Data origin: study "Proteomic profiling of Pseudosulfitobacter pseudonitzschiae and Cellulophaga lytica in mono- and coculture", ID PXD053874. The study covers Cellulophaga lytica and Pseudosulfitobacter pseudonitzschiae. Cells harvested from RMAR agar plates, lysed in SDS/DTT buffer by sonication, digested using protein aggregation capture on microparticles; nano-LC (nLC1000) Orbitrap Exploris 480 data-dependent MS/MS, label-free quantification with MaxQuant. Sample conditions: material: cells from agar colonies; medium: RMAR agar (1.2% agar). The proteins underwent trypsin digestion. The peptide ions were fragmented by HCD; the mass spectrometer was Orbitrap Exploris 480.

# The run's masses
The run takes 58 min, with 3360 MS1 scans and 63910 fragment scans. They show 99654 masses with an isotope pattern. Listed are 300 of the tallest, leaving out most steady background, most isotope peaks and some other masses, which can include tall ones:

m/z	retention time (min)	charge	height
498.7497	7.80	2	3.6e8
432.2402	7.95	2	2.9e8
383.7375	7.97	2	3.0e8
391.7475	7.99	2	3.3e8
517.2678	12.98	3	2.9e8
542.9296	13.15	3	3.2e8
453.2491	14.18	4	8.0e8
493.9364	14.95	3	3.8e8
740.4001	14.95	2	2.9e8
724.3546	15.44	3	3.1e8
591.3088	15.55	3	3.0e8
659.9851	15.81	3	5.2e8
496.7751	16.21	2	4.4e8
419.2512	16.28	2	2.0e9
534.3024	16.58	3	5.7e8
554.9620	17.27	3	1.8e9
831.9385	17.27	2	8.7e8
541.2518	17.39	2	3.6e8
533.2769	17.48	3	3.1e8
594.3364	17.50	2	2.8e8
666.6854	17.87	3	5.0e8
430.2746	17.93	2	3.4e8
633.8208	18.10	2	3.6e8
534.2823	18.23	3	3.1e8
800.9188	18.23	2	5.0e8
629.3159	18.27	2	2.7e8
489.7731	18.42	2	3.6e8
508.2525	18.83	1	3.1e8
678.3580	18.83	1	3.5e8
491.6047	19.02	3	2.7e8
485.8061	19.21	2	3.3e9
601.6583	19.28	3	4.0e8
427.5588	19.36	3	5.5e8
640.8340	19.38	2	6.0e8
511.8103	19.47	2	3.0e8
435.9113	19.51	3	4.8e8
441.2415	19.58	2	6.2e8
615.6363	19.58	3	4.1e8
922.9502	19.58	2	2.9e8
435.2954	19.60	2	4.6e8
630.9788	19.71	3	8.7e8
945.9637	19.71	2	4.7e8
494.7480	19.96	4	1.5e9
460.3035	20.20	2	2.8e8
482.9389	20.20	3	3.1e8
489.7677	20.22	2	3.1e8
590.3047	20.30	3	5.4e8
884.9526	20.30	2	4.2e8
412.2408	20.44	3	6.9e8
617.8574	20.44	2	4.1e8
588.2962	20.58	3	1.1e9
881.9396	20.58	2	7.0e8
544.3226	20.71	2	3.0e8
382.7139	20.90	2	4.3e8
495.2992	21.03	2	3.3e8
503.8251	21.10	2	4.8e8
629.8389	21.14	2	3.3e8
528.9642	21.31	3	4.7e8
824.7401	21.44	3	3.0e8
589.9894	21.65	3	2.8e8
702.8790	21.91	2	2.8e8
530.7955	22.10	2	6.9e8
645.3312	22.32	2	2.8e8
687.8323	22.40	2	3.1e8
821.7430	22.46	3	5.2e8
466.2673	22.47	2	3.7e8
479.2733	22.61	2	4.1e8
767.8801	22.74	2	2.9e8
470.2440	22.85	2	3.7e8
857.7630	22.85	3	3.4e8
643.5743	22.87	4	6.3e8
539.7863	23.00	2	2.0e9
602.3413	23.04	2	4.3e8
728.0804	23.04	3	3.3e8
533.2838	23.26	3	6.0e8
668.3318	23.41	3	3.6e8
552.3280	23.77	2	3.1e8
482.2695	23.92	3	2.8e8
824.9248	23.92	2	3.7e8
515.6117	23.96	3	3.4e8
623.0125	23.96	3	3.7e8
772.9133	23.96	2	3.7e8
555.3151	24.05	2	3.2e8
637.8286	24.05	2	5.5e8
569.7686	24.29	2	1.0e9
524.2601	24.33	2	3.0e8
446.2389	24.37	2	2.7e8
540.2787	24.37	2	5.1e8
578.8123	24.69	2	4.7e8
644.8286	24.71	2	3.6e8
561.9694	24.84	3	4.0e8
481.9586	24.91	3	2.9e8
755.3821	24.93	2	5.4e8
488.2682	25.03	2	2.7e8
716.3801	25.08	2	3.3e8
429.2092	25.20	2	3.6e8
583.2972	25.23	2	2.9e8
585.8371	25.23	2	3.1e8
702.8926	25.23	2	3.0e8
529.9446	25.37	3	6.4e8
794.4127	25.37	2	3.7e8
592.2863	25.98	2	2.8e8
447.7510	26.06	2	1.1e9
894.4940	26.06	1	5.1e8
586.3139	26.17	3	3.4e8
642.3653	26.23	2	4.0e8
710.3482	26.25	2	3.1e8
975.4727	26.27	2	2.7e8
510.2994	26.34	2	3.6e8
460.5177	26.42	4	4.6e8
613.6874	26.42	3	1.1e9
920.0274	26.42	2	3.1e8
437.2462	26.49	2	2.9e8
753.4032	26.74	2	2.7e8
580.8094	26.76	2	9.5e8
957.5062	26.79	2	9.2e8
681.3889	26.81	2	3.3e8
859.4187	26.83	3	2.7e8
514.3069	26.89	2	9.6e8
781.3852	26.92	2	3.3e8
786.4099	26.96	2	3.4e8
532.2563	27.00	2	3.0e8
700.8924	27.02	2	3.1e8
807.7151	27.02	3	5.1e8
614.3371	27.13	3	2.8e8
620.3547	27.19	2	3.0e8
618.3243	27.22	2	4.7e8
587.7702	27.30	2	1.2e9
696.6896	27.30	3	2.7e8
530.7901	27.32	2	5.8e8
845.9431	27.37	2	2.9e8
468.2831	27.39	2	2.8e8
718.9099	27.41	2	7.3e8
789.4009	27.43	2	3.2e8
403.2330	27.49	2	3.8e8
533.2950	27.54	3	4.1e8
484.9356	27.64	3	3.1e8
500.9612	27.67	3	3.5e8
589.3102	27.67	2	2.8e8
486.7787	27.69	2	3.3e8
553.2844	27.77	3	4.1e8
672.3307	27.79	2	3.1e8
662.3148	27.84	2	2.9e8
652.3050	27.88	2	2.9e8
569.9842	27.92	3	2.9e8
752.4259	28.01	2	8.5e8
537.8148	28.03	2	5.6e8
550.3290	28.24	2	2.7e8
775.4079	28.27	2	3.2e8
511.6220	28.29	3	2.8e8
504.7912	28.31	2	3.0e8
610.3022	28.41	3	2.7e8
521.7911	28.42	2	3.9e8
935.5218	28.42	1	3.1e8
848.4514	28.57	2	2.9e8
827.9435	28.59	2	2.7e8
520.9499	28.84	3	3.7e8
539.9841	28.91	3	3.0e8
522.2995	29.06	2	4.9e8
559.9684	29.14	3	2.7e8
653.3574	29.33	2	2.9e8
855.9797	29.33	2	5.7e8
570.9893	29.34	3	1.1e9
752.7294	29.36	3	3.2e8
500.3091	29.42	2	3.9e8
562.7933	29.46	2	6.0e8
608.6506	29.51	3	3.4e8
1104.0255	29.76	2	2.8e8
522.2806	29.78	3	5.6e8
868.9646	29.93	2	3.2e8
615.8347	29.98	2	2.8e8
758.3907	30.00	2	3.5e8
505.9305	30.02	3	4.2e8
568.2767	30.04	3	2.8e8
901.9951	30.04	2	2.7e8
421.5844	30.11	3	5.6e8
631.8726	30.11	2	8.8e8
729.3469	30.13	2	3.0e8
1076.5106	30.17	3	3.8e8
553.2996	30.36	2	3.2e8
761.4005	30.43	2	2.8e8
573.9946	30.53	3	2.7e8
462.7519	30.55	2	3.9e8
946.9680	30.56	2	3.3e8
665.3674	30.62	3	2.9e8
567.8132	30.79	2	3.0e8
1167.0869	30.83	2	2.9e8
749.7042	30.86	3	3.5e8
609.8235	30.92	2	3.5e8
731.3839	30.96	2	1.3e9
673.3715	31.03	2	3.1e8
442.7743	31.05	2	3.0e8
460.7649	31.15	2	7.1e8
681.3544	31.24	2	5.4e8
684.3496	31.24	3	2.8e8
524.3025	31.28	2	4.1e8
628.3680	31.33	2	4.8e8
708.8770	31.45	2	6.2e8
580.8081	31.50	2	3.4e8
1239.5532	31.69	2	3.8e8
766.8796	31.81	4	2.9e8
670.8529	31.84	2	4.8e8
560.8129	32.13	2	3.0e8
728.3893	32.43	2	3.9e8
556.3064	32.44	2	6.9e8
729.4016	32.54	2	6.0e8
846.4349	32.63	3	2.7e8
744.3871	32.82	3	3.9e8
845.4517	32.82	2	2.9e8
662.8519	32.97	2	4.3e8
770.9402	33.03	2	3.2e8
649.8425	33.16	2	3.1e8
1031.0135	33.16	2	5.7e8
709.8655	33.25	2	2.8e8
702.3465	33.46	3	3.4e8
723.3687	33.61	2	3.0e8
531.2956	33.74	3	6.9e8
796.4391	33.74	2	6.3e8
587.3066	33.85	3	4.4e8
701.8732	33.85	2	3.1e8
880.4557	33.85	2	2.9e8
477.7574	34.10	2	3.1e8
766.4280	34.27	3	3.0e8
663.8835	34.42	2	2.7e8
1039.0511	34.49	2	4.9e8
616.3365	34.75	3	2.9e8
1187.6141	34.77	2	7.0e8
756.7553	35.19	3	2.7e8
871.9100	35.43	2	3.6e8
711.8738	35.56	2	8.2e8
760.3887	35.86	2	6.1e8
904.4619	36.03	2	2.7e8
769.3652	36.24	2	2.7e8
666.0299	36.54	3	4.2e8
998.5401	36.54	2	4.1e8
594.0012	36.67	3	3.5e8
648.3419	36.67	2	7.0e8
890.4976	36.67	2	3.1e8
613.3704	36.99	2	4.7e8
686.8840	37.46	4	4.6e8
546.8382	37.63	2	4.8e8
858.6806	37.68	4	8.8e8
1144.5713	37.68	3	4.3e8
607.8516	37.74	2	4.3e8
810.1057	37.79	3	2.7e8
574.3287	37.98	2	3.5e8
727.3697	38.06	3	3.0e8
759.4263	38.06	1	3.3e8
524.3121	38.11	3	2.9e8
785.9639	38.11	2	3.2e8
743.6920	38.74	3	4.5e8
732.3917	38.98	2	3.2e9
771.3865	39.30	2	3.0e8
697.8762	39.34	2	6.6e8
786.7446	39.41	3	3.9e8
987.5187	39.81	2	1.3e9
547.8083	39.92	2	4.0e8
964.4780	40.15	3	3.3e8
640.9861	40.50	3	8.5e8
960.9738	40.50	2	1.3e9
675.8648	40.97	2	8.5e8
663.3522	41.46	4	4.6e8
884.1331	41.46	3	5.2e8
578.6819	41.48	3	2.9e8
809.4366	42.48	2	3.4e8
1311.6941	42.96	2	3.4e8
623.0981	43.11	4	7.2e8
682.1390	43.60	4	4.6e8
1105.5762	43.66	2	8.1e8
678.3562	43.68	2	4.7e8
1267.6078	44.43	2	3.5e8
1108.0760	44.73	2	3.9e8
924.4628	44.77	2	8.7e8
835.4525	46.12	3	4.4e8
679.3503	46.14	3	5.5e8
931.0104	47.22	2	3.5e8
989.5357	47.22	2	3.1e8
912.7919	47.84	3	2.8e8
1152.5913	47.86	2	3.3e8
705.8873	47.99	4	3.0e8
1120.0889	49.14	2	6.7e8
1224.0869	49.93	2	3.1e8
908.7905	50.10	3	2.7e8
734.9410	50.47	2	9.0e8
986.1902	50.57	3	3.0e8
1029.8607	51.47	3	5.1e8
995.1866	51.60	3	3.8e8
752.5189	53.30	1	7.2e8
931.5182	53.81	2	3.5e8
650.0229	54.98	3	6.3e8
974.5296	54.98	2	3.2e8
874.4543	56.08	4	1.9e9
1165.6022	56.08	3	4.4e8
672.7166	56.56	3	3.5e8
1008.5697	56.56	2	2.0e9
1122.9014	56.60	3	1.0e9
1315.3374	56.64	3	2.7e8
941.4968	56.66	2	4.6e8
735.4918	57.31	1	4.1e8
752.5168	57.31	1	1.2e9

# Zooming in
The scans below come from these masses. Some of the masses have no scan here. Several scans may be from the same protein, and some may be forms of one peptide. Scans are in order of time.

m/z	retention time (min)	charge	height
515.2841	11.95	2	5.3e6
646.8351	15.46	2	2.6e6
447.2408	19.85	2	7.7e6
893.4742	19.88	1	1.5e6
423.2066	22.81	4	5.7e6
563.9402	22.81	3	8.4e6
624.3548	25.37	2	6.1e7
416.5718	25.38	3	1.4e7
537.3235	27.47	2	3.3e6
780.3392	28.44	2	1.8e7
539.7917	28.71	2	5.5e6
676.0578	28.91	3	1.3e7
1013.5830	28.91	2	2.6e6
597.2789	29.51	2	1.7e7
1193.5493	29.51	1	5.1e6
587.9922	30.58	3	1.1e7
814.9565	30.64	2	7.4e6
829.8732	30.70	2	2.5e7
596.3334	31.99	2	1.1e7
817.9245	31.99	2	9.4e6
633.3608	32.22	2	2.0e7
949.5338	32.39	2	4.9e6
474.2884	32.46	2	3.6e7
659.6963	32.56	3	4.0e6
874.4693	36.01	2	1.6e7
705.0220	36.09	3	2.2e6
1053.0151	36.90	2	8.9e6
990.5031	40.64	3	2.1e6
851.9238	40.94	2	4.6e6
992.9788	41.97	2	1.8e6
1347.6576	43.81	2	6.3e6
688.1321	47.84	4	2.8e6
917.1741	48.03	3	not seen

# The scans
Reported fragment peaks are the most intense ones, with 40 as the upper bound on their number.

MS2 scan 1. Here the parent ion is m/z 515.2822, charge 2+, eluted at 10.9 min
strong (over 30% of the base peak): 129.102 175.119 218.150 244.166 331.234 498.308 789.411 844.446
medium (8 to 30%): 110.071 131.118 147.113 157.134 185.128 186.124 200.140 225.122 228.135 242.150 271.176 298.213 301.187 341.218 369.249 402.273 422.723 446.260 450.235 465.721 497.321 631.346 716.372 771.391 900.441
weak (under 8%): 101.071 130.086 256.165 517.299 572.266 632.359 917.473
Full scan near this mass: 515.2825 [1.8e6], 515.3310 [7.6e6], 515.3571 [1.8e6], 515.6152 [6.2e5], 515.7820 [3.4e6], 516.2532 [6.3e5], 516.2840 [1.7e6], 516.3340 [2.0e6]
Hits:
#1 GKPDVSDIAK - 0.99
Protein: Putative metal-dependent hydrolase (Celly_2704, F0RAF8)
Peak labels:
129.102 → y1-H2O
331.234 → y3
844.446 → y8
218.150 → y2
147.113 → y1
422.723 → y8(2+)
186.124 → b2
200.140 → y2-H2O
446.260 → y4
632.359 → y6
130.086 → y1-NH3

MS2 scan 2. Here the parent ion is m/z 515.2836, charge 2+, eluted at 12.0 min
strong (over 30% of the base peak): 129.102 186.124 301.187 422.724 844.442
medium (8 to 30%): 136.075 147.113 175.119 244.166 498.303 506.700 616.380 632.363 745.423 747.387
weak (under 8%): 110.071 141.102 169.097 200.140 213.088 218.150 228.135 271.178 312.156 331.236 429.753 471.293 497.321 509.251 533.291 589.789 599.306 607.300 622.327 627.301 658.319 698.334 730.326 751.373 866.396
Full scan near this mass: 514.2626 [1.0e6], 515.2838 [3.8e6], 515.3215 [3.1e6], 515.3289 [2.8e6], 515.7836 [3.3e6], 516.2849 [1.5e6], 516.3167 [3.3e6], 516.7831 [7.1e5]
The same precursor as scan 1. Shared peaks include scan 1's b2, y1, y2, y3, y6, y8 and y8(2+).
Hits:
#1 GKPDVSDIAK - 0.99
Protein: Putative metal-dependent hydrolase (Celly_2704, F0RAF8)
Peak labels:
844.442 → y8
129.102 → y1-H2O
422.724 → y8(2+)
186.124 → b2
632.363 → y6
747.387 → y7
147.113 → y1
533.291 → y5
331.236 → y3
169.097 → b2-NH3
213.088 → internal-PD
627.301 → internal-PDVSDI
312.156 → internal-PDV
218.150 → y2
200.140 → y2-H2O

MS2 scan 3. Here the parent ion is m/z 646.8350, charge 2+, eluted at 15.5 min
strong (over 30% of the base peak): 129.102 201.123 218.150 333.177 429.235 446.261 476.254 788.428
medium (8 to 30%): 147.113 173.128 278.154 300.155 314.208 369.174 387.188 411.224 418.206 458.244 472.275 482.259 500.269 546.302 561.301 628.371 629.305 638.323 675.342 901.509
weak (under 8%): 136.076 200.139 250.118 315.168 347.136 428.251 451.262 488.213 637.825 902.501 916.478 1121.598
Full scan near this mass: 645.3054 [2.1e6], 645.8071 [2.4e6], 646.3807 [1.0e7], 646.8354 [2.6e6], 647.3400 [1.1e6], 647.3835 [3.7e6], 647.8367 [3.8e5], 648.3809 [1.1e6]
Hits:
#1 GNGYLLEKGGER - 0.99
Protein: Putative metal-dependent hydrolase (Celly_2704, F0RAF8)
Peak labels:
429.235 → b8-H2O(2+)
788.428 → y7
901.509 → y8
675.342 → y6
546.302 → y5
418.206 → y4
561.301 → y10(2+)
638.323 → precursor-NH3(2+)
428.251 → internal-LEKG
315.168 → internal-EKG
451.262 → y8(2+)
1121.598 → y10
637.825 → precursor-H2O(2+)
136.076 → Imm-Y
488.213 → b5-NH3

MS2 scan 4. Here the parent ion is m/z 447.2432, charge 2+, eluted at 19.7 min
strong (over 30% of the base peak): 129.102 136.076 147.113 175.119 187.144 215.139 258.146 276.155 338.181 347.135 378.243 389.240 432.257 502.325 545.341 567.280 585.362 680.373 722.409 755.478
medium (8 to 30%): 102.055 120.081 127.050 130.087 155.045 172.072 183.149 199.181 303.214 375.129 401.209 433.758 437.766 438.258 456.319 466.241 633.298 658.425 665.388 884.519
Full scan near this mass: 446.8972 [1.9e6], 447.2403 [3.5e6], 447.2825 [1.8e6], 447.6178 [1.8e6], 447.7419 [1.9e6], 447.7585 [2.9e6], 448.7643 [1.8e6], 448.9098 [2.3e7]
Relative to scan 3, this peptide measures about 399.18 Da lighter. Shifted by that mass: that scan's y5 to 147.113 (y1 here), y6 to 276.155 (y2 here), y7 to 389.240 (y3 here), y8 to 502.325 (y4 here), y10 to 722.409 (y6 here).
Hits:
#1 GNGYLLEK - 0.99
Protein: Putative metal-dependent hydrolase (Celly_2704, F0RAF8)
Peak labels:
129.102 → y1-H2O
502.325 → y4
722.409 → y6
389.240 → y3
147.113 → y1
276.155 → y2
258.146 → y2-H2O
136.076 → Imm-Y
172.072 → b2
155.045 → b2-NH3
102.055 → Imm-E
130.087 → y1-NH3
665.388 → y5
375.129 → b4-NH3

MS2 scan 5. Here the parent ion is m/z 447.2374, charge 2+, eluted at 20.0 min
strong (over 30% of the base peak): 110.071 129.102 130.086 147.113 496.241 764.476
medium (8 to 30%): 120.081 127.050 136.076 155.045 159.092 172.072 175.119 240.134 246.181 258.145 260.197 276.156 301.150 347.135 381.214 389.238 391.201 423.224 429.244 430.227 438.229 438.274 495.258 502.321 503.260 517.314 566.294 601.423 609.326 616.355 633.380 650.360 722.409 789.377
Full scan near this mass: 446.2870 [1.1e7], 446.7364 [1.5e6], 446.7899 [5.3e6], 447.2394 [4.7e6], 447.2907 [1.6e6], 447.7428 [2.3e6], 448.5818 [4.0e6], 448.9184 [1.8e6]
Same precursor as scan 4 and at about the same time. The peaks in common include that scan's b2, y1, y2, y3, y4 and y6.
Hits:
#1 GNGYLLEK - 0.90
Protein: Putative metal-dependent hydrolase (Celly_2704, F0RAF8)
Peak labels:
129.102 → y1-H2O
147.113 → y1
130.086 → y1-NH3
136.076 → Imm-Y
722.409 → y6
502.321 → y4
438.229 → precursor-H2O(2+)
276.156 → y2
389.238 → y3
258.145 → y2-H2O
172.072 → b2
155.045 → b2-NH3

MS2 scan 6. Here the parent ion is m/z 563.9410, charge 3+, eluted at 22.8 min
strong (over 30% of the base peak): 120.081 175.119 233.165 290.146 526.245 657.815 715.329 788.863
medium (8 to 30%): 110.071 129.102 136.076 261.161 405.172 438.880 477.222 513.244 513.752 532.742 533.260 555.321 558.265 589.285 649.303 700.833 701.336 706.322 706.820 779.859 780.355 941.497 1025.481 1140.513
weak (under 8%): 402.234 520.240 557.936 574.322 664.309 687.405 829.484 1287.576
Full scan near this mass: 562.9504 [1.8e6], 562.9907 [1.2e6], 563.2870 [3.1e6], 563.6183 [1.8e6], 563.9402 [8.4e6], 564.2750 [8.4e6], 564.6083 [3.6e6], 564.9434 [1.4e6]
Hits:
#1 LFDHLRDEMKDDR - 0.99
Protein: Ribonuclease, Rne/Rng family (Celly_1029, F0RE96)
Peak labels:
715.329 → y11(2+)
788.863 → y12(2+)
290.146 → y2
657.815 → y10(2+)
233.165 → a2
120.081 → Imm-F
526.245 → y12(3+)
175.119 → y1
589.285 → y9(2+)
438.880 → y10(3+)
1140.513 → b9-NH3
477.222 → y11(3+)
706.820 → y11-NH3(2+)
701.336 → b11(2+) 13C
700.833 → b11(2+)
110.071 → Imm-H
532.742 → y8(2+)
780.355 → y12-NH3(2+)
405.172 → y3
706.322 → y11-H2O(2+)
558.265 → precursor-NH3(3+)
779.859 → y12-H2O(2+)
261.161 → b2
649.303 → y10-NH3(2+)
513.752 → b8(2+)
513.244 → b4
664.309 → y5
557.936 → precursor-H2O(3+)

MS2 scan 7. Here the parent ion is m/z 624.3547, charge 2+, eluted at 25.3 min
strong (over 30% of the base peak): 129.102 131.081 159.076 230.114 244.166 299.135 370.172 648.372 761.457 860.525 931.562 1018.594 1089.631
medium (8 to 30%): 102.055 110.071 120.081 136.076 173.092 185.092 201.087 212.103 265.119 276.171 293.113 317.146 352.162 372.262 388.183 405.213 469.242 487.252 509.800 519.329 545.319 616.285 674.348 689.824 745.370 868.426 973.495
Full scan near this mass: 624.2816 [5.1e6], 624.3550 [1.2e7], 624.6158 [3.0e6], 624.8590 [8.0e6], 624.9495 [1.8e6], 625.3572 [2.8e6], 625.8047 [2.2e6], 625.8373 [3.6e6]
Hits:
#1 SAASAVLEFKPK - 0.99
Protein: Putative metal-dependent hydrolase (Celly_2704, F0RAF8)
Peak labels:
761.457 → y6
159.076 → b2
860.525 → y7
1018.594 → y9
131.081 → a2
931.562 → y8
129.102 → y1-H2O
648.372 → y5
244.166 → y2
230.114 → b3
1089.631 → y10
370.172 → b5-H2O
299.135 → b4-H2O
276.171 → internal-FK
519.329 → y4
545.319 → y10(2+)
388.183 → b5
372.262 → y3
212.103 → b3-H2O
509.800 → y9(2+)
317.146 → b4
487.252 → b6
120.081 → Imm-F
469.242 → b6-H2O
102.055 → Imm-E
405.213 → internal-EFK

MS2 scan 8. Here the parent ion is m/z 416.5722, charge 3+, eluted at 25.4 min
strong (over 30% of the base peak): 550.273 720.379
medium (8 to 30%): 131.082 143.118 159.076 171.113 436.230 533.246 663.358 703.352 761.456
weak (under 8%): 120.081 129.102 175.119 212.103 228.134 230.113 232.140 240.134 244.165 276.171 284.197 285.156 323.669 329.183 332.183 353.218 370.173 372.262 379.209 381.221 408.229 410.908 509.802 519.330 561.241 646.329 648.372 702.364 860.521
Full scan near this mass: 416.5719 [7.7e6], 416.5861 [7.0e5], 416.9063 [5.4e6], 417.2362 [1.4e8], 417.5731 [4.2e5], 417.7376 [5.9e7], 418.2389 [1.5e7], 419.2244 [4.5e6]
Same neutral mass as scan 7, in a different charge state and at about the same time. Recurring here: that scan's b3, y2, y3, y4, y5, y6, y7 and y9(2+).
Hits:
#1 SAASAVLEFKPK - 0.99
Protein: Putative metal-dependent hydrolase (Celly_2704, F0RAF8)
Peak labels:
131.082 → a2
761.456 → y6
159.076 → b2
648.372 → y5
129.102 → y1-H2O
244.165 → y2
212.103 → b3-H2O
519.330 → y4
860.521 → y7
230.113 → b3
120.081 → Imm-F
509.802 → y9(2+)
370.173 → b5-H2O
372.262 → y3
Probable co-eluting peptide: IGINGFGR (2+), giving b2 171.113, y1 175.119, y2 232.140, b3 284.197, y3 379.209, y4 436.230, y5 550.273, y6 663.358, y7 720.379

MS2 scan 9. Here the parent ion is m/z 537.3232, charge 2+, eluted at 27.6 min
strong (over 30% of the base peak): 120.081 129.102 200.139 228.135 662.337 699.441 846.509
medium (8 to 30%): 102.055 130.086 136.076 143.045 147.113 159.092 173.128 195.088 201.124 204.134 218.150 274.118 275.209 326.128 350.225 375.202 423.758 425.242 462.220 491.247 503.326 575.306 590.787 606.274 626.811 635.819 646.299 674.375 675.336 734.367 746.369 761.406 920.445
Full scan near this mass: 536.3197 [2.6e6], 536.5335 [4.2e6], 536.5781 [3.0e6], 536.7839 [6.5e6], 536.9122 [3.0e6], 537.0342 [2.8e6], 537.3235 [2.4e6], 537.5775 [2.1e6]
Hits:
#1 NIFPVLDKK - 0.99
Protein: Cl-channel voltage-gated family protein (Celly_1645, F0RAR3)
Peak labels:
200.139 → a2
846.509 → y7
699.441 → y6
120.081 → Imm-F
228.135 → b2
129.102 → y1-H2O
147.113 → y1
275.209 → y2
375.202 → b3
423.758 → y7(2+)
350.225 → y6(2+)
130.086 → y1-NH3
425.242 → internal-PVLD
Probable co-eluting peptide: QLTKHNFEVDGIVSIDEAK (4+), giving y2 218.150, y4 462.220, y5 575.306, y6 662.337, y7 761.406

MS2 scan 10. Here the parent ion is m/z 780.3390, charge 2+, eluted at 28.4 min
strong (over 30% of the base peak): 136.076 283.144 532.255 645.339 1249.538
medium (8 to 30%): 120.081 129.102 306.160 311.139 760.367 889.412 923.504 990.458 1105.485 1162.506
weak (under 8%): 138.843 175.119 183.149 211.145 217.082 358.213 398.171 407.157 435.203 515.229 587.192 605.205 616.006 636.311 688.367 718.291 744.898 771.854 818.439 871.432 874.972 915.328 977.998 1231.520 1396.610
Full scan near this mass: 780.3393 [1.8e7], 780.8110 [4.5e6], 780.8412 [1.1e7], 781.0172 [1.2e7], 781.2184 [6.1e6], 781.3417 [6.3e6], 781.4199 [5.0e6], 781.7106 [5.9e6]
Hits:
#1 YFSGDTEDIPEMR - 0.99
Protein: Putative metal-dependent hydrolase (Celly_2704, F0RAF8)
Peak labels:
1249.538 → y11
283.144 → a2
532.255 → y4
136.076 → Imm-Y
645.339 → y5
1162.506 → y10
990.458 → y8
311.139 → b2
120.081 → Imm-F
760.367 → y6
889.412 → y7
306.160 → y2
1105.485 → y9
1231.520 → y11-H2O
1396.610 → y12
515.229 → y4-NH3
398.171 → b3
217.082 → internal-DT
175.119 → y1
183.149 → internal-IP-CO
211.145 → internal-IP
435.203 → y3
407.157 → internal-FSGD

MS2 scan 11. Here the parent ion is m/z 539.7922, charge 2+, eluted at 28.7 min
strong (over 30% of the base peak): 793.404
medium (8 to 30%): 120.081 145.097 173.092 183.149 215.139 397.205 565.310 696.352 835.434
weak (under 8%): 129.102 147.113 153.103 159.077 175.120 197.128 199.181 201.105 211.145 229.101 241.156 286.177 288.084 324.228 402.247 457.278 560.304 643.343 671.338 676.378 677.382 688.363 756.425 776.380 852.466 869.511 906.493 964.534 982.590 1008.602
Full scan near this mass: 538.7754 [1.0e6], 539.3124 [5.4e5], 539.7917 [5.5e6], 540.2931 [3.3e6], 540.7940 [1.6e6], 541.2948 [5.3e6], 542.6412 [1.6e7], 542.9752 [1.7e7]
Hits:
#1 TAIPMYNLR - 0.99
Protein: Putative metal-dependent hydrolase (Celly_2704, F0RAF8)
Peak labels:
793.404 → y6
397.205 → y6(2+)
173.092 → b2
565.310 → y4
696.352 → y5
145.097 → a2
183.149 → internal-IP-CO
211.145 → internal-IP
906.493 → y7
201.105 → internal-PM-CO
776.380 → y6-NH3
175.120 → y1
229.101 → internal-PM
286.177 → b3
402.247 → y3

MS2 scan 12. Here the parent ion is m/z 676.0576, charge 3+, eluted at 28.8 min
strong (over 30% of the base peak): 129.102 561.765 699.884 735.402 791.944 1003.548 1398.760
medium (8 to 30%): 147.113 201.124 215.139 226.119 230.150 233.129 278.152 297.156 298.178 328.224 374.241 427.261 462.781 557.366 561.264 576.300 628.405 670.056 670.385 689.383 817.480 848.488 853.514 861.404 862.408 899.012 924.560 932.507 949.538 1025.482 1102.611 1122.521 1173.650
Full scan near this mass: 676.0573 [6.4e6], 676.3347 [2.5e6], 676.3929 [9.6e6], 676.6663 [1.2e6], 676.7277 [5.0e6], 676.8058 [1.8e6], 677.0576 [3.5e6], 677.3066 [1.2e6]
Hits:
#1 KTTIIAPQAVADKLSDNLK - 0.99
Protein: Putative metal-dependent hydrolase (Celly_2704, F0RAF8)
Peak labels:
129.102 → y1-H2O
699.884 → y13(2+)
735.402 → y14(2+)
1003.548 → y9
1398.760 → y13
791.944 → y15(2+)
628.405 → b6
899.012 → y17(2+)
670.385 → precursor-NH3(3+)
689.383 → y6
932.507 → y8
924.560 → b9
949.538 → y18(2+)
201.124 → internal-LS
576.300 → y5
1102.611 → y10
1173.650 → y11
147.113 → y1
670.056 → precursor-H2O(3+)
817.480 → y7
848.488 → y16(2+)
226.119 → internal-PQ
230.150 → b2
374.241 → y3
853.514 → b8
462.781 → b9(2+)
297.156 → internal-APQ
427.261 → b8(2+)
557.366 → b5
215.139 → internal-TI
328.224 → internal-TII

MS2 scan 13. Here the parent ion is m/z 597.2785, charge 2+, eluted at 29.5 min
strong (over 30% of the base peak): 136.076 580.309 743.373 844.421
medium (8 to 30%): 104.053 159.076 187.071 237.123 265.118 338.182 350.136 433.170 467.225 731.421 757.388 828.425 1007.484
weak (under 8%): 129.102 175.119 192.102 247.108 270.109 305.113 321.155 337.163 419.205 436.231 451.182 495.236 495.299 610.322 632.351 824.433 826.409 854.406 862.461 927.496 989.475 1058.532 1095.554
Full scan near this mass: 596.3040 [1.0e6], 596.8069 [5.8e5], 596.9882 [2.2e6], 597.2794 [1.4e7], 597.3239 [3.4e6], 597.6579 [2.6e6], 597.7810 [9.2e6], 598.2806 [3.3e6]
Hits:
#1 DAYTYLEYR - 0.99
Protein: Ribonuclease, Rne/Rng family (Celly_1029, F0RE96)
Peak labels:
136.076 → Imm-Y
844.421 → y6
743.373 → y5
580.309 → y4
1007.484 → y7
159.076 → a2
338.182 → y2
467.225 → y3
187.071 → b2
237.123 → internal-YT-CO
265.118 → internal-YT
350.136 → b3
433.170 → b4-H2O
175.119 → y1
989.475 → y7-H2O
247.108 → internal-YT-H2O
451.182 → b4
495.236 → y7-H2O(2+)
321.155 → y2-NH3
826.409 → y6-H2O

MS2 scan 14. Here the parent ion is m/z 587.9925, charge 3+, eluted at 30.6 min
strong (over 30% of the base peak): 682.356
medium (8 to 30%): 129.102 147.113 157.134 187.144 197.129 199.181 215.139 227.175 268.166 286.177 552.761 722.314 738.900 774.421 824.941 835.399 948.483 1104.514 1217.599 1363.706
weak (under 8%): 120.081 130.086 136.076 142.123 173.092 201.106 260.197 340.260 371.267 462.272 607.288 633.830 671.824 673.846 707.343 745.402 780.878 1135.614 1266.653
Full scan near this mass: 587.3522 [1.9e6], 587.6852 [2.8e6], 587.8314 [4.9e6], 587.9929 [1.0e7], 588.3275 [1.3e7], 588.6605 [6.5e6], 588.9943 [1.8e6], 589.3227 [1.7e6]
Hits:
#1 ITAIPMYNLREEAIK - 0.99
Protein: Putative metal-dependent hydrolase (Celly_2704, F0RAF8)
Peak labels:
682.356 → y11(2+)
268.166 → b3-H2O
187.144 → a2
1363.706 → y11
197.129 → b2-H2O
147.113 → y1
129.102 → y1-H2O
215.139 → b2
774.421 → y13(2+)
738.900 → y12(2+)
824.941 → y14(2+)
286.177 → b3
1135.614 → y9
173.092 → internal-TA
130.086 → y1-NH3
136.076 → Imm-Y
673.846 → y11-NH3(2+)
1266.653 → y10
260.197 → y2
633.830 → y10(2+)
Probable co-eluting peptide: LILIDTGMGNK (2+), giving b2 227.175, b3 340.260, y6 607.288, y7 722.314, y8 835.399, y9 948.483

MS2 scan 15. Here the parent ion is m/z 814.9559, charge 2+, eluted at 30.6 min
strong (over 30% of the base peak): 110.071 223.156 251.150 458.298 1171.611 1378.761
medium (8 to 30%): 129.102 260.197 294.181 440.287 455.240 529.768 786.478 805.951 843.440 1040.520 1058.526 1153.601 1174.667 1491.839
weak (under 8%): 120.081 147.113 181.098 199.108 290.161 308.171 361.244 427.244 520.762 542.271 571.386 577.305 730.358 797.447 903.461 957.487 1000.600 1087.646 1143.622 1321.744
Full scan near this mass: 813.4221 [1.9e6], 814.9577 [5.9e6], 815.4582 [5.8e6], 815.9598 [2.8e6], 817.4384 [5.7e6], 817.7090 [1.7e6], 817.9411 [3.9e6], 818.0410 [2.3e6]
Hits: no reliable match

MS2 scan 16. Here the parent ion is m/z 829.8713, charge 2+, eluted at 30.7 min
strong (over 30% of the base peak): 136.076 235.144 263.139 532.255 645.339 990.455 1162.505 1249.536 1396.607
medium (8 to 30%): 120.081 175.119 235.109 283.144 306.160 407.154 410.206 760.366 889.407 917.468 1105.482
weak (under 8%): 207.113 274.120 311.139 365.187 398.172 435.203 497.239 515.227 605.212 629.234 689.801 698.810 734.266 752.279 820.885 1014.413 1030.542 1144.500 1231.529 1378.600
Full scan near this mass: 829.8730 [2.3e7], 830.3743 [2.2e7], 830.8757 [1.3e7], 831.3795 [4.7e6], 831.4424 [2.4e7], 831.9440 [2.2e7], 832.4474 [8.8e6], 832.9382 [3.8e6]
Compared with scan 10, the neutral mass is about 99.06 Da heavier. The peaks in common include that scan's y5, y6, y7, y8, y9, y10, y11 and y12. Moved by the same mass: scan 10's b2 to 410.206 (b3 here), b3 to 497.239 (b4 here).
Hits:
#1 VYFSGDTEDIPEMR - 0.99
Protein: Putative metal-dependent hydrolase (Celly_2704, F0RAF8)
Peak labels:
532.255 → y4
1249.536 → y11
235.144 → a2
263.139 → b2
1396.607 → y12
1162.505 → y10
645.339 → y5
990.455 → y8
136.076 → Imm-Y
120.081 → Imm-F
760.366 → y6
889.407 → y7
1105.482 → y9
306.160 → y2
283.144 → internal-YF-CO
235.109 → internal-FS
410.206 → b3
407.154 → internal-FSGD
175.119 → y1
515.227 → y4-NH3
1231.529 → y11-H2O
207.113 → internal-FS-CO
311.139 → internal-YF
698.810 → y12(2+)
1378.600 → y12-H2O
689.801 → y12-H2O(2+)
1014.413 → b9
1144.500 → y10-H2O
435.203 → y3
398.172 → internal-YFS
497.239 → b4

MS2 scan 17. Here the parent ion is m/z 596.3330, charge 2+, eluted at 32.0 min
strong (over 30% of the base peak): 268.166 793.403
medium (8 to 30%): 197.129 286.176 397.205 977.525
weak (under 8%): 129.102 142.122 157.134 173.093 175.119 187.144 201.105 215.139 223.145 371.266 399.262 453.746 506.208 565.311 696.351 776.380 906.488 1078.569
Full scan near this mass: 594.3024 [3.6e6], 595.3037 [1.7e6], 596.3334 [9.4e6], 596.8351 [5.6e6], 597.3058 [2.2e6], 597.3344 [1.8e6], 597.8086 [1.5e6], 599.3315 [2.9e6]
Relative to scan 11, this peptide measures about 113.08 Da heavier. Shared peaks include that scan's y1, y4, y5, y6, y6(2+) and y7. Shifted by that mass: scan 11's b2 to 286.176 (b3 here), b3 to 399.262 (b4 here).
Hits:
#1 ITAIPMYNLR - 0.99
Protein: Putative metal-dependent hydrolase (Celly_2704, F0RAF8)
Peak labels:
793.403 → y6
268.166 → b3-H2O
977.525 → y8
197.129 → b2-H2O
286.176 → b3
397.205 → y6(2+)
371.266 → a4
215.139 → b2
187.144 → a2
1078.569 → y9
906.488 → y7
776.380 → y6-NH3
696.351 → y5
565.311 → y4
175.119 → y1
399.262 → b4
173.093 → internal-TA
506.208 → internal-PMYN
453.746 → y7(2+)

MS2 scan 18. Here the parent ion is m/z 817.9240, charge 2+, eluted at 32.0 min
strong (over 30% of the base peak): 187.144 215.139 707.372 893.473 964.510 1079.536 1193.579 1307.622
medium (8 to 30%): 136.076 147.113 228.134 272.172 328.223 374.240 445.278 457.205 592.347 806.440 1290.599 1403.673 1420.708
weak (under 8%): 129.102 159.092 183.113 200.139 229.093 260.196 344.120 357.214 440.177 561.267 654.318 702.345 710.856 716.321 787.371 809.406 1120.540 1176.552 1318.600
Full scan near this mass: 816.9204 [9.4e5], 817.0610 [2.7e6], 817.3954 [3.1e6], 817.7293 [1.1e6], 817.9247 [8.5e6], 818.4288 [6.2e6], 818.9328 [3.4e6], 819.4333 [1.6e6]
Hits:
#1 TILNNDASVDFANIK - 0.99
Protein: Putative metal-dependent hydrolase (Celly_2704, F0RAF8)
Peak labels:
187.144 → a2
215.139 → b2
893.473 → y8
964.510 → y9
1307.622 → y12
1193.579 → y11
707.372 → y6
1079.536 → y10
592.347 → y5
1420.708 → y13
806.440 → y7
228.134 → internal-LN
445.278 → y4
374.240 → y3
1290.599 → y12-NH3
328.223 → b3
147.113 → y1
1403.673 → y13-NH3
457.205 → internal-LNND
344.120 → internal-NND
129.102 → y1-H2O
702.345 → y13-NH3(2+)
654.318 → y12(2+)
1176.552 → y11-NH3
260.196 → y2
809.406 → precursor-NH3(2+)
710.856 → y13(2+)
229.093 → internal-NN
200.139 → internal-LN-CO
357.214 → y3-NH3

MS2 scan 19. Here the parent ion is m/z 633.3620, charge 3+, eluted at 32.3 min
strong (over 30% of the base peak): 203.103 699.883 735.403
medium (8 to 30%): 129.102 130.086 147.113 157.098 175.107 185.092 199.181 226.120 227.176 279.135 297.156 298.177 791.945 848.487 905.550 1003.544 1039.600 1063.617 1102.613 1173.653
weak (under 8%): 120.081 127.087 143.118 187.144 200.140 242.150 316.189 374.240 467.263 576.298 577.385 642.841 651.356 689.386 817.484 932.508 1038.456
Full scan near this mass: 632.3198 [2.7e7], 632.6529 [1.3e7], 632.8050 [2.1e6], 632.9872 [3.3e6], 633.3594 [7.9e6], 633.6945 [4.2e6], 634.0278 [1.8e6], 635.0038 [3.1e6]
Relative to scan 12, the neutral mass is about 128.09 Da lighter. Recurring here: that scan's y8, y9, y10, y11, y13(2+), y14(2+), y15(2+) and y16(2+).
Hits:
#1 TTIIAPQAVADKLSDNLK - 0.99
Protein: Putative metal-dependent hydrolase (Celly_2704, F0RAF8)
Peak labels:
699.883 → y13(2+)
735.403 → y14(2+)
203.103 → b2
175.107 → a2
199.181 → internal-II-CO
298.177 → b3-H2O
130.086 → y1-NH3
791.945 → y15(2+)
129.102 → y1-H2O
1003.544 → y9
1173.653 → y11
185.092 → b2-H2O
227.176 → internal-II
848.487 → y16(2+)
297.156 → internal-APQ
147.113 → y1
226.120 → internal-PQ
1102.613 → y10
316.189 → b3
817.484 → y7
642.841 → y12-NH3(2+)
651.356 → y12(2+)
242.150 → internal-AVA
689.386 → y6
932.508 → y8
576.298 → y5
467.263 → internal-PQAVA
374.240 → y3

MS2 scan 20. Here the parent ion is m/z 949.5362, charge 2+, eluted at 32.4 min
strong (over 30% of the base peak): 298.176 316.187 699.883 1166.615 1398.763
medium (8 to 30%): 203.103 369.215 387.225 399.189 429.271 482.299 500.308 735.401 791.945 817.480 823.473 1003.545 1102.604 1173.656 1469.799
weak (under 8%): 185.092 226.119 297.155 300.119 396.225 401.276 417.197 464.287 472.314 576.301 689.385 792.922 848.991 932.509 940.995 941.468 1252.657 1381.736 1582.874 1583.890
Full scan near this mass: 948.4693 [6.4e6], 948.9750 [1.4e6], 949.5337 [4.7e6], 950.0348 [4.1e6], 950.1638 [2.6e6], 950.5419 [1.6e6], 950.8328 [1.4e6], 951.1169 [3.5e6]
Same neutral mass as scan 19, at another charge and at about the same time. Recurring here: that scan's y7, y8, y9, y10, y11, y13(2+), y14(2+) and y15(2+).
Hits:
#1 TTIIAPQAVADKLSDNLK - 0.99
Protein: Putative metal-dependent hydrolase (Celly_2704, F0RAF8)
Peak labels:
1398.763 → y13
699.883 → y13(2+)
298.176 → b3-H2O
316.187 → b3
429.271 → b4
1469.799 → y14
735.401 → y14(2+)
1003.545 → y9
482.299 → b5-H2O
203.103 → b2
817.480 → y7
1173.656 → y11
1102.604 → y10
500.308 → b5
791.945 → y15(2+)
226.119 → internal-PQ
401.276 → a4
1381.736 → y13-NH3
932.509 → y8
576.301 → y5
185.092 → b2-H2O
472.314 → a5
297.155 → internal-APQ
1583.890 → y15 13C
689.385 → y6
1582.874 → y15
396.225 → internal-PQAV

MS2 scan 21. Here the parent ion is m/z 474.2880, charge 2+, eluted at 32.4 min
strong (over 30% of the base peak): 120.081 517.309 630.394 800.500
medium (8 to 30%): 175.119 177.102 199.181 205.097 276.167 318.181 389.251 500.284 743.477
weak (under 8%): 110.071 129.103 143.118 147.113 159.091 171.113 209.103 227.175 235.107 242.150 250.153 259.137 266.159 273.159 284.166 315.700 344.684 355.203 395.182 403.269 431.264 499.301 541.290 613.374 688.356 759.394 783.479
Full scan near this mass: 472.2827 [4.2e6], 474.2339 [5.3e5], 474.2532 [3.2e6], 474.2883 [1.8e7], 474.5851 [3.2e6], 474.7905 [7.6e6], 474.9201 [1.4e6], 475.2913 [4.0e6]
Hits:
#1 FGLIQITR - 0.99
Protein: Ribonuclease, Rne/Rng family (Celly_1029, F0RE96)
Peak labels:
517.309 → y4
630.394 → y5
120.081 → Imm-F
800.500 → y7
743.477 → y6
205.097 → b2
318.181 → b3
389.251 → y3
199.181 → internal-LI-CO
177.102 → a2
276.167 → y2
500.284 → y4-NH3
175.119 → y1
143.118 → internal-GL-CO
499.301 → y4-H2O
403.269 → a4
242.150 → internal-IQ
259.137 → y2-NH3
315.700 → y5(2+)
250.153 → y4-H2O(2+)
783.479 → y7-NH3
227.175 → internal-LI
171.113 → internal-GL
431.264 → b4

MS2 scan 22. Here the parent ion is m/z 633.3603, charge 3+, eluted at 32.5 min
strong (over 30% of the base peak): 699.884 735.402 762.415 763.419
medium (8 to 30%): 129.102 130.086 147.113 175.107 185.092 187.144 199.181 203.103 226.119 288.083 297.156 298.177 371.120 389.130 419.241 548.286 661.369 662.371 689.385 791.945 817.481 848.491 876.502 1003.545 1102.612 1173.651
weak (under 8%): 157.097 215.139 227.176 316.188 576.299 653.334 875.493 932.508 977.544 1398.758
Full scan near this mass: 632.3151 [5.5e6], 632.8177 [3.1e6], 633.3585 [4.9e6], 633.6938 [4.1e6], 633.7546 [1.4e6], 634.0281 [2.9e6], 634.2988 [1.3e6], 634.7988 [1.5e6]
Same neutral mass as scan 20, at another charge and at about the same time. The peaks in common include scan 20's y8, y9, y10, y11, y13, y13(2+), y14(2+) and y15(2+).
Hits:
#1 TTIIAPQAVADKLSDNLK - 0.99
Protein: Putative metal-dependent hydrolase (Celly_2704, F0RAF8)
Peak labels:
699.884 → y13(2+)
735.402 → y14(2+)
129.102 → y1-H2O
791.945 → y15(2+)
298.177 → b3-H2O
1003.545 → y9
203.103 → b2
175.107 → a2
130.086 → y1-NH3
1173.651 → y11
848.491 → y16(2+)
185.092 → b2-H2O
226.119 → internal-PQ
199.181 → internal-II-CO
297.156 → internal-APQ
817.481 → y7
1102.612 → y10
689.385 → y6
187.144 → internal-TI-CO
147.113 → y1
316.188 → b3
932.508 → y8
215.139 → internal-TI
227.176 → internal-II
576.299 → y5
1398.758 → y13
Probable co-eluting peptide: DGDTITIEPFR (2+), giving b3 288.083, b4 389.130, y3 419.241, y4 548.286, y5 661.369, y6 762.415

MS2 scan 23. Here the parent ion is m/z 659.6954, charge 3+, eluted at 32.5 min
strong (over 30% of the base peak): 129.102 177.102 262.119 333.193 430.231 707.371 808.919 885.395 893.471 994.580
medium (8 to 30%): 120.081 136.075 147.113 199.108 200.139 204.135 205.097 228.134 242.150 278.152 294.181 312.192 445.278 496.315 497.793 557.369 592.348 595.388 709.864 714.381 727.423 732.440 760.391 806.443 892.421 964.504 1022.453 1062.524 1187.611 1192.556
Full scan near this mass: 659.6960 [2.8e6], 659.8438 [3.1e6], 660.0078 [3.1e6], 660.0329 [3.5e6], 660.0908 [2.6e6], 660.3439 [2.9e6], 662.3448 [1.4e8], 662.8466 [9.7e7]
Relative to scan 18, this peptide measures about 342.23 Da heavier. Shared peaks include that scan's y1, y4, y5, y6, y7, y8 and y9. Shifted by that mass: that scan's b2 to 557.369 (b5 here).
Hits:
#1 TKLTILNNDASVDFANIK - 0.90
Protein: Putative metal-dependent hydrolase (Celly_2704, F0RAF8)
Peak labels:
129.102 → y1-H2O
808.919 → y15-H2O(2+)
707.371 → y6
893.471 → y8
806.443 → y7
592.348 → y5
120.081 → Imm-F
147.113 → y1
964.504 → y9
1062.524 → y10-NH3
557.369 → b5
445.278 → y4
Probable co-eluting peptide: GFGVPTLIAVHPENDPEGK (3+), giving y2 204.135, b2 205.097, b3 262.119, y4 430.231, y8 885.395, y9 1022.453, y11 1192.556

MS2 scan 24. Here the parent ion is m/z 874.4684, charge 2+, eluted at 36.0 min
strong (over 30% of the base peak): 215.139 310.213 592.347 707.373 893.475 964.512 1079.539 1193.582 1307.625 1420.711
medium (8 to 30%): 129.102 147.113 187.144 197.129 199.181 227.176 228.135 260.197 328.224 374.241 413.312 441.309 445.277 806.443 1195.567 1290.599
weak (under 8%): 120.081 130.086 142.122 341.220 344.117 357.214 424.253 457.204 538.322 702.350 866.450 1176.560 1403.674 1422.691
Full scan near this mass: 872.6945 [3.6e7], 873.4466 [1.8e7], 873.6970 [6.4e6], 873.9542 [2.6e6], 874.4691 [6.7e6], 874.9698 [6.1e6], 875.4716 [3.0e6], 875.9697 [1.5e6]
Compared with scan 18, the neutral mass is about 113.09 Da heavier. The peaks in common include scan 18's y6, y7, y8, y9, y10, y11, y12 and y13. Shifted by that mass: that scan's b2 to 328.224 (b3 here), b3 to 441.309 (b4 here).
Hits:
#1 LTILNNDASVDFANIK - 0.99
Protein: Putative metal-dependent hydrolase (Celly_2704, F0RAF8)
Peak labels:
310.213 → b3-H2O
1307.625 → y12
215.139 → b2
893.475 → y8
964.512 → y9
1193.582 → y11
707.373 → y6
592.347 → y5
1079.539 → y10
1420.711 → y13
328.224 → b3
187.144 → a2
197.129 → b2-H2O
445.277 → y4
806.443 → y7
374.241 → y3
1290.599 → y12-NH3
129.102 → y1-H2O
147.113 → y1
199.181 → internal-IL-CO
228.135 → internal-LN
441.309 → b4
413.312 → a4
227.176 → internal-IL
260.197 → y2
1403.674 → y13-NH3
120.081 → Imm-F
457.204 → internal-LNND
702.350 → y13-NH3(2+)
1176.560 → y11-NH3
538.322 → b5-NH3
341.220 → internal-ILN
357.214 → y3-NH3
130.086 → y1-NH3

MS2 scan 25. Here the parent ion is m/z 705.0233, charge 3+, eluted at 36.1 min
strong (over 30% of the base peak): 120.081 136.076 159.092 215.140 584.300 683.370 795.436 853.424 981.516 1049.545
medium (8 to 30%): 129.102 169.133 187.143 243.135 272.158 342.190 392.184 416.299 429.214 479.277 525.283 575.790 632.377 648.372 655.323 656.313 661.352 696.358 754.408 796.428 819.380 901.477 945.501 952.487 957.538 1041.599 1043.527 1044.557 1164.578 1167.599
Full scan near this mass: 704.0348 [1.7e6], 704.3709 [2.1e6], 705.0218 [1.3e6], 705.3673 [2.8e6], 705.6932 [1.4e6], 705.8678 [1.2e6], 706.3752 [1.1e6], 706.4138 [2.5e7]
Hits:
#1 WGNTTIYIDPVGGADMFKK - 0.60
#2 anything else - 0.40
Protein: Putative metal-dependent hydrolase (Celly_2704, F0RAF8), if the peptide is right
Peak labels:
159.092 → Imm-W
853.424 → y8
1049.545 → y10
136.076 → Imm-Y
120.081 → Imm-F
525.283 → y10(2+)
129.102 → y1-H2O
1164.578 → y11
656.313 → b6-NH3
952.487 → y9
392.184 → internal-YID
655.323 → b6-H2O
819.380 → b7-NH3

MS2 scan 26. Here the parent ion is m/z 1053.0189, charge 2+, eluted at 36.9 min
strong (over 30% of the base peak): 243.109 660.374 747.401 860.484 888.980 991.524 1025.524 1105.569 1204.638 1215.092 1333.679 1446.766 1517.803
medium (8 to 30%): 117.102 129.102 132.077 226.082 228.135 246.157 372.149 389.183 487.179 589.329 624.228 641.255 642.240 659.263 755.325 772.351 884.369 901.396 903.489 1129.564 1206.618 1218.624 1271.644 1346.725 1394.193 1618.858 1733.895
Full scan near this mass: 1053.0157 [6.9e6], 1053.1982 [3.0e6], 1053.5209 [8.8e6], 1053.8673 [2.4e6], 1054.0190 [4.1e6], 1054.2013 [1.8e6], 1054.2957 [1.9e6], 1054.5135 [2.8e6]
Hits:
#1 NQEDTALEVNMISATEIAR - 0.99
Protein: Ribonuclease, Rne/Rng family (Celly_1029, F0RE96)
Peak labels:
1105.569 → y10
1333.679 → y12
1204.638 → y11
747.401 → y7
1446.766 → y13
243.109 → b2
860.484 → y8
660.374 → y6
1517.803 → y14
991.524 → y9
372.149 → b3
659.263 → b6
641.255 → b6-H2O
226.082 → b2-NH3
642.240 → b6-NH3
487.179 → b4
772.351 → b7
589.329 → y5
755.325 → b7-NH3
1733.895 → y16
901.396 → b8
1618.858 → y15
246.157 → y2
884.369 → b8-NH3

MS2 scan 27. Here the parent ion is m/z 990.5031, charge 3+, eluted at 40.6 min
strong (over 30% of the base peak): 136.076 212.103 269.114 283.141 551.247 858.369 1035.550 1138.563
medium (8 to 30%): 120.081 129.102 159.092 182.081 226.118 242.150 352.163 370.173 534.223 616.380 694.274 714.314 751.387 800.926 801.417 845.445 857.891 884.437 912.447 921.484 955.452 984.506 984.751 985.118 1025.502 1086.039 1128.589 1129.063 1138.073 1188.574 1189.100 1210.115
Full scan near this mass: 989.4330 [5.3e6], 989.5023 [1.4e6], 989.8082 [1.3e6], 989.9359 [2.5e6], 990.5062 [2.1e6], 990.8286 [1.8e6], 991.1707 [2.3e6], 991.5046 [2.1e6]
Hits:
#1 FKQLVNDGNKDIEVIQLDWYPNASY - 0.90
Protein: Putative metal-dependent hydrolase (Celly_2704, F0RAF8)
Peak labels:
551.247 → y5
212.103 → internal-PN
283.141 → internal-PNA
1035.550 → b18(2+)
136.076 → Imm-Y
269.114 → y2
800.926 → b14(2+)
921.484 → b16(2+)
370.173 → internal-PNAS
182.081 → y1
984.506 → precursor-H2O(3+)
1025.502 → y17-H2O(2+)
714.314 → y6
1128.589 → b19(2+)
1210.115 → b20(2+)
616.380 → b5
534.223 → y5-NH3
242.150 → internal-QL
120.081 → Imm-F
751.387 → b13(2+)
845.445 → b7
159.092 → Imm-W

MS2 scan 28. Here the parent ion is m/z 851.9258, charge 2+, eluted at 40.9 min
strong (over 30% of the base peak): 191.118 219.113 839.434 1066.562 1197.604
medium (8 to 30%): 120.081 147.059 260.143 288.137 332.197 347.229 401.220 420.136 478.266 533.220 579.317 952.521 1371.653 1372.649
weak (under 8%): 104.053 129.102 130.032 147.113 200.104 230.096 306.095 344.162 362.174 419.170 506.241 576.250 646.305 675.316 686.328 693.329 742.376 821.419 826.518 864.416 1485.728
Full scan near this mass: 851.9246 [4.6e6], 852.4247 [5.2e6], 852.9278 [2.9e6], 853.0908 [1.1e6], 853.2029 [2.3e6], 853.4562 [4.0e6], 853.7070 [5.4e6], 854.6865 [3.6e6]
Hits:
#1 AFIC[+71.0371]MNLPYTMTVK - 0.90
Protein: Putative metal-dependent hydrolase (Celly_2704, F0RAF8)
Peak labels:
839.434 → y7
219.113 → b2
1066.562 → y9
1197.604 → y10
191.118 → a2
1372.649 → y11 13C
1371.653 → y11
952.521 → y8
420.136 → internal-C[+71.0371]MN
120.081 → Imm-F
332.197 → b3
288.137 → internal-IC[+71.0371]
533.220 → internal-IC[+71.0371]MN
579.317 → y5
347.229 → y3
478.266 → y4
260.143 → internal-IC[+71.0371]-CO
306.095 → internal-C[+71.0371]M
864.416 → b7
147.113 → y1
129.102 → y1-H2O
821.419 → y7-H2O
506.241 → b4
362.174 → internal-PYT
742.376 → y6
686.328 → y11(2+)
344.162 → internal-PYT-H2O
693.329 → internal-PYTMTV
104.053 → Imm-M

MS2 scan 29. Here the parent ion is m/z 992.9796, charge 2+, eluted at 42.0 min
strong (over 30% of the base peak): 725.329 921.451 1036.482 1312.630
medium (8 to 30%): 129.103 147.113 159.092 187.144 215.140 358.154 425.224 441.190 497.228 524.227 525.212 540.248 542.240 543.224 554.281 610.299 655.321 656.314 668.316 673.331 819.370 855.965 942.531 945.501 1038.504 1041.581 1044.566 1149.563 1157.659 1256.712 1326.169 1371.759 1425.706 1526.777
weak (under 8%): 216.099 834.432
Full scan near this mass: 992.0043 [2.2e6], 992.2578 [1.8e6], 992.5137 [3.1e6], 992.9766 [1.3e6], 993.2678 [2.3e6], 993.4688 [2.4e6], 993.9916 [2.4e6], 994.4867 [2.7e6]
Hits:
#1 WGNTTIYIDPVGGADMFK - 0.99
Protein: Putative metal-dependent hydrolase (Celly_2704, F0RAF8)
Peak labels:
921.451 → y9
1312.630 → y12
1036.482 → y10
725.329 → y7
1149.563 → y11
129.103 → y1-H2O
159.092 → Imm-W
187.144 → internal-TI-CO
1425.706 → y13
358.154 → b3
542.240 → b5-H2O
215.140 → internal-TI
655.321 → b6-H2O
656.314 → b6-NH3
441.190 → b4-H2O
147.113 → y1
1526.777 → y14
543.224 → b5-NH3
819.370 → b7-NH3
668.316 → y6
540.248 → y4
425.224 → y3
673.331 → b6
216.099 → internal-NT

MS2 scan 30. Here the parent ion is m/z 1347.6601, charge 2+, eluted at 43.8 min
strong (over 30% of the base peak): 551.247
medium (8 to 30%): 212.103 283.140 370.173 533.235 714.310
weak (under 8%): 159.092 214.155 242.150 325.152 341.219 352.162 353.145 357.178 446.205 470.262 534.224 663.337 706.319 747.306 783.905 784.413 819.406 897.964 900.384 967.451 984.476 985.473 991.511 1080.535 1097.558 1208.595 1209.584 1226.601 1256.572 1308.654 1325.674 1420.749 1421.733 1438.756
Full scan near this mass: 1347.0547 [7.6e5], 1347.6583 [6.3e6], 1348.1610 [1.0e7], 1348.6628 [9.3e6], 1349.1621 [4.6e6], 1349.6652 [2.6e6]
Compared with scan 27, the neutral mass is about 275.18 Da lighter. The peaks in common include that scan's y5 and y6. Shifted by that mass, divided by the ion's charge: scan 27's b14(2+) to 663.337 (b12(2+) here), b16(2+) to 783.905 (b14(2+) here), b18(2+) to 897.964 (b16(2+) here).
Hits:
#1 QLVNDGNKDIEVIQLDWYPNASY - 0.99
Protein: Putative metal-dependent hydrolase (Celly_2704, F0RAF8)
Peak labels:
551.247 → y5
714.310 → y6
283.140 → internal-PNA
370.173 → internal-PNAS
212.103 → internal-PN
533.235 → y5-H2O
534.224 → y5-NH3
1438.756 → b13
242.150 → b2
1325.674 → b12
1226.601 → b11
1308.654 → b12-NH3
1097.558 → b10
1421.733 → b13-NH3
446.205 → internal-YPNA
1209.584 → b11-NH3
897.964 → b16(2+)
341.219 → b3
357.178 → internal-QLD
967.451 → b9-NH3
470.262 → internal-EVIQ
159.092 → Imm-W
1080.535 → b10-NH3
985.473 → b9 13C
663.337 → b12(2+)
984.476 → b9
214.155 → a2
784.413 → b14(2+) 13C
783.905 → b14(2+)
1208.595 → b11-H2O
900.384 → y7
1420.749 → b13-H2O

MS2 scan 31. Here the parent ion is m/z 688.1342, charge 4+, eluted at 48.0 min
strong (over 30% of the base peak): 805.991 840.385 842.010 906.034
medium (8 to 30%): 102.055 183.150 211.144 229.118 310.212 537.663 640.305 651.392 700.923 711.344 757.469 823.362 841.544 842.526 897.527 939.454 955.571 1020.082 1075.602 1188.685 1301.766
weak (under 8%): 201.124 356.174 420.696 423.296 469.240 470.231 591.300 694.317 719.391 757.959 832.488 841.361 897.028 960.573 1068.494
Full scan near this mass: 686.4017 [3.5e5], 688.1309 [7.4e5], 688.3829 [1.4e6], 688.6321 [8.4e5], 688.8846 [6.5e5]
Hits:
#1 NPSGLNGAEVEAPIVLIDKIKSDLEK - 0.75
#2 PNSGLNGAEVEAPIVLIDKIKSDLEK - 0.20
The order of two neighbouring residues is in doubt.
Protein: Ribonuclease, Rne/Rng family (Celly_1029, F0RE96), if the peptide is right
Peak labels for the first candidate:
805.991 → y14(2+)
840.385 → b9
906.034 → y16(2+)
537.663 → y14(3+)
700.923 → y12(2+)
102.055 → Imm-E
640.305 → b7
711.344 → b8
955.571 → y17(2+)
939.454 → b10
229.118 → internal-EV
183.150 → internal-PI-CO
1075.602 → y9
823.362 → b9-NH3
651.392 → y11(2+)
1188.685 → y10
1301.766 → y11
757.469 → y13(2+)
211.144 → internal-PI
310.212 → internal-PIV
897.527 → y16-NH3(2+)
1020.082 → y18(2+)
694.317 → b8-NH3
897.028 → y16-H2O(2+)
423.296 → internal-PIVL
719.391 → y6
1068.494 → b11
591.300 → y5
201.124 → internal-EV-CO
960.573 → y8
469.240 → b5

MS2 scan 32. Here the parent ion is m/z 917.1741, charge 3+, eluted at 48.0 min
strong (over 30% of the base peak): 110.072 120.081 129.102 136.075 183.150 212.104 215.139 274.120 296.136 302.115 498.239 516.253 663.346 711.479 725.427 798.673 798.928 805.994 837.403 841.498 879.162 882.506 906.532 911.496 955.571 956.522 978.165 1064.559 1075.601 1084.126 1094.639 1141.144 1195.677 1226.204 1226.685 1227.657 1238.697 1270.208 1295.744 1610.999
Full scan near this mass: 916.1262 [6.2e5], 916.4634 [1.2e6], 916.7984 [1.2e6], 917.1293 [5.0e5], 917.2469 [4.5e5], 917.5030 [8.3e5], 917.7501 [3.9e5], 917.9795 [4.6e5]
Hits:
#1 NPSGLNGAEVEAPIVLIDKIKSDLEK - 0.90
Protein: Ribonuclease, Rne/Rng family (Celly_1029, F0RE96)
Peak labels:
911.496 → precursor-NH3(3+)
1141.144 → y21(2+)
129.102 → y1-H2O
879.162 → y25(3+)
1084.126 → y20(2+)
1075.601 → y9
955.571 → y17(2+)
212.104 → b2
1226.204 → y23(2+)
805.994 → y14(2+)
1610.999 → y14
841.498 → y15(2+)

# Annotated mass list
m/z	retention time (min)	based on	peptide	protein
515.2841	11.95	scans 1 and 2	GKPDVSDIAK	Putative metal-dependent hydrolase (F0RAF8)
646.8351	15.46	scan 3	GNGYLLEKGGER	Putative metal-dependent hydrolase (F0RAF8)
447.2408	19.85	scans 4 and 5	GNGYLLEK	Putative metal-dependent hydrolase (F0RAF8)
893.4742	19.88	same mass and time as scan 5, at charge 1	GNGYLLEK	Putative metal-dependent hydrolase (F0RAF8)
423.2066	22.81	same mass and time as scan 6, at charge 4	LFDHLRDEMKDDR	Ribonuclease, Rne/Rng family (F0RE96)
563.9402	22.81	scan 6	LFDHLRDEMKDDR	Ribonuclease, Rne/Rng family (F0RE96)
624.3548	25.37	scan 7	SAASAVLEFKPK	Putative metal-dependent hydrolase (F0RAF8)
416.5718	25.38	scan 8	SAASAVLEFKPK	Putative metal-dependent hydrolase (F0RAF8)
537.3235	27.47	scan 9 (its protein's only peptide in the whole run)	NIFPVLDKK	Cl-channel voltage-gated family protein (F0RAR3) (rests on one peptide)
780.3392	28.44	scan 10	YFSGDTEDIPEMR	Putative metal-dependent hydrolase (F0RAF8)
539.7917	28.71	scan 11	TAIPMYNLR	Putative metal-dependent hydrolase (F0RAF8)
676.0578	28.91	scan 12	KTTIIAPQAVADKLSDNLK	Putative metal-dependent hydrolase (F0RAF8)
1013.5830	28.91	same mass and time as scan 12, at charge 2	KTTIIAPQAVADKLSDNLK	Putative metal-dependent hydrolase (F0RAF8)
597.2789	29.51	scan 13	DAYTYLEYR	Ribonuclease, Rne/Rng family (F0RE96)
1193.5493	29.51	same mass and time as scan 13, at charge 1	DAYTYLEYR	Ribonuclease, Rne/Rng family (F0RE96)
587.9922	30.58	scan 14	ITAIPMYNLREEAIK	Putative metal-dependent hydrolase (F0RAF8)
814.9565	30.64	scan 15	unlabelled	-
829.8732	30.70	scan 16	VYFSGDTEDIPEMR	Putative metal-dependent hydrolase (F0RAF8)
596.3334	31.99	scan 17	ITAIPMYNLR	Putative metal-dependent hydrolase (F0RAF8)
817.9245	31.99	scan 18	TILNNDASVDFANIK	Putative metal-dependent hydrolase (F0RAF8)
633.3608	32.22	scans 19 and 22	TTIIAPQAVADKLSDNLK	Putative metal-dependent hydrolase (F0RAF8)
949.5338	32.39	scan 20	TTIIAPQAVADKLSDNLK	Putative metal-dependent hydrolase (F0RAF8)
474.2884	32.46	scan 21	FGLIQITR	Ribonuclease, Rne/Rng family (F0RE96)
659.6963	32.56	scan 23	TKLTILNNDASVDFANIK	Putative metal-dependent hydrolase (F0RAF8)
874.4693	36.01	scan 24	LTILNNDASVDFANIK	Putative metal-dependent hydrolase (F0RAF8)
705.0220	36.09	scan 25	WGNTTIYIDPVGGADMFKK (uncertain)	Putative metal-dependent hydrolase (F0RAF8), if the peptide is right
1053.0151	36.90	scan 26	NQEDTALEVNMISATEIAR	Ribonuclease, Rne/Rng family (F0RE96)
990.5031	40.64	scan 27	FKQLVNDGNKDIEVIQLDWYPNASY	Putative metal-dependent hydrolase (F0RAF8)
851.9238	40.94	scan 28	AFIC[+71.0371]MNLPYTMTVK	Putative metal-dependent hydrolase (F0RAF8)
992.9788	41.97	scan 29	WGNTTIYIDPVGGADMFK	Putative metal-dependent hydrolase (F0RAF8)
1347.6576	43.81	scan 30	QLVNDGNKDIEVIQLDWYPNASY	Putative metal-dependent hydrolase (F0RAF8)
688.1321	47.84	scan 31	NPSGLNGAEVEAPIVLIDKIKSDLEK (uncertain)	Ribonuclease, Rne/Rng family (F0RE96), if the peptide is right
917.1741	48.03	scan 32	NPSGLNGAEVEAPIVLIDKIKSDLEK	Ribonuclease, Rne/Rng family (F0RE96)

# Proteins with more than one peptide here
- Scans 1, 2, 3, 4, 5, 7, 8, 10, 11, 12, 14, 16, 17, 18, 19, 20, 22, 23, 24, 27, 28, 29 and 30: 18 peptides of Putative metal-dependent hydrolase (Celly_2704, F0RAF8). These scans cover residues 56-73, 103-154, 161-186, 194-219 and 228-262 of its 262 residues. Scan 25 may belong here too.
- Scans 6, 13, 21, 26 and 32: 5 peptides of Ribonuclease, Rne/Rng family (Celly_1029, F0RE96). These scans cover residues 335-353, 380-392, 403-410, 425-450 and 498-506 of its 516 residues. Scan 31 may belong here too.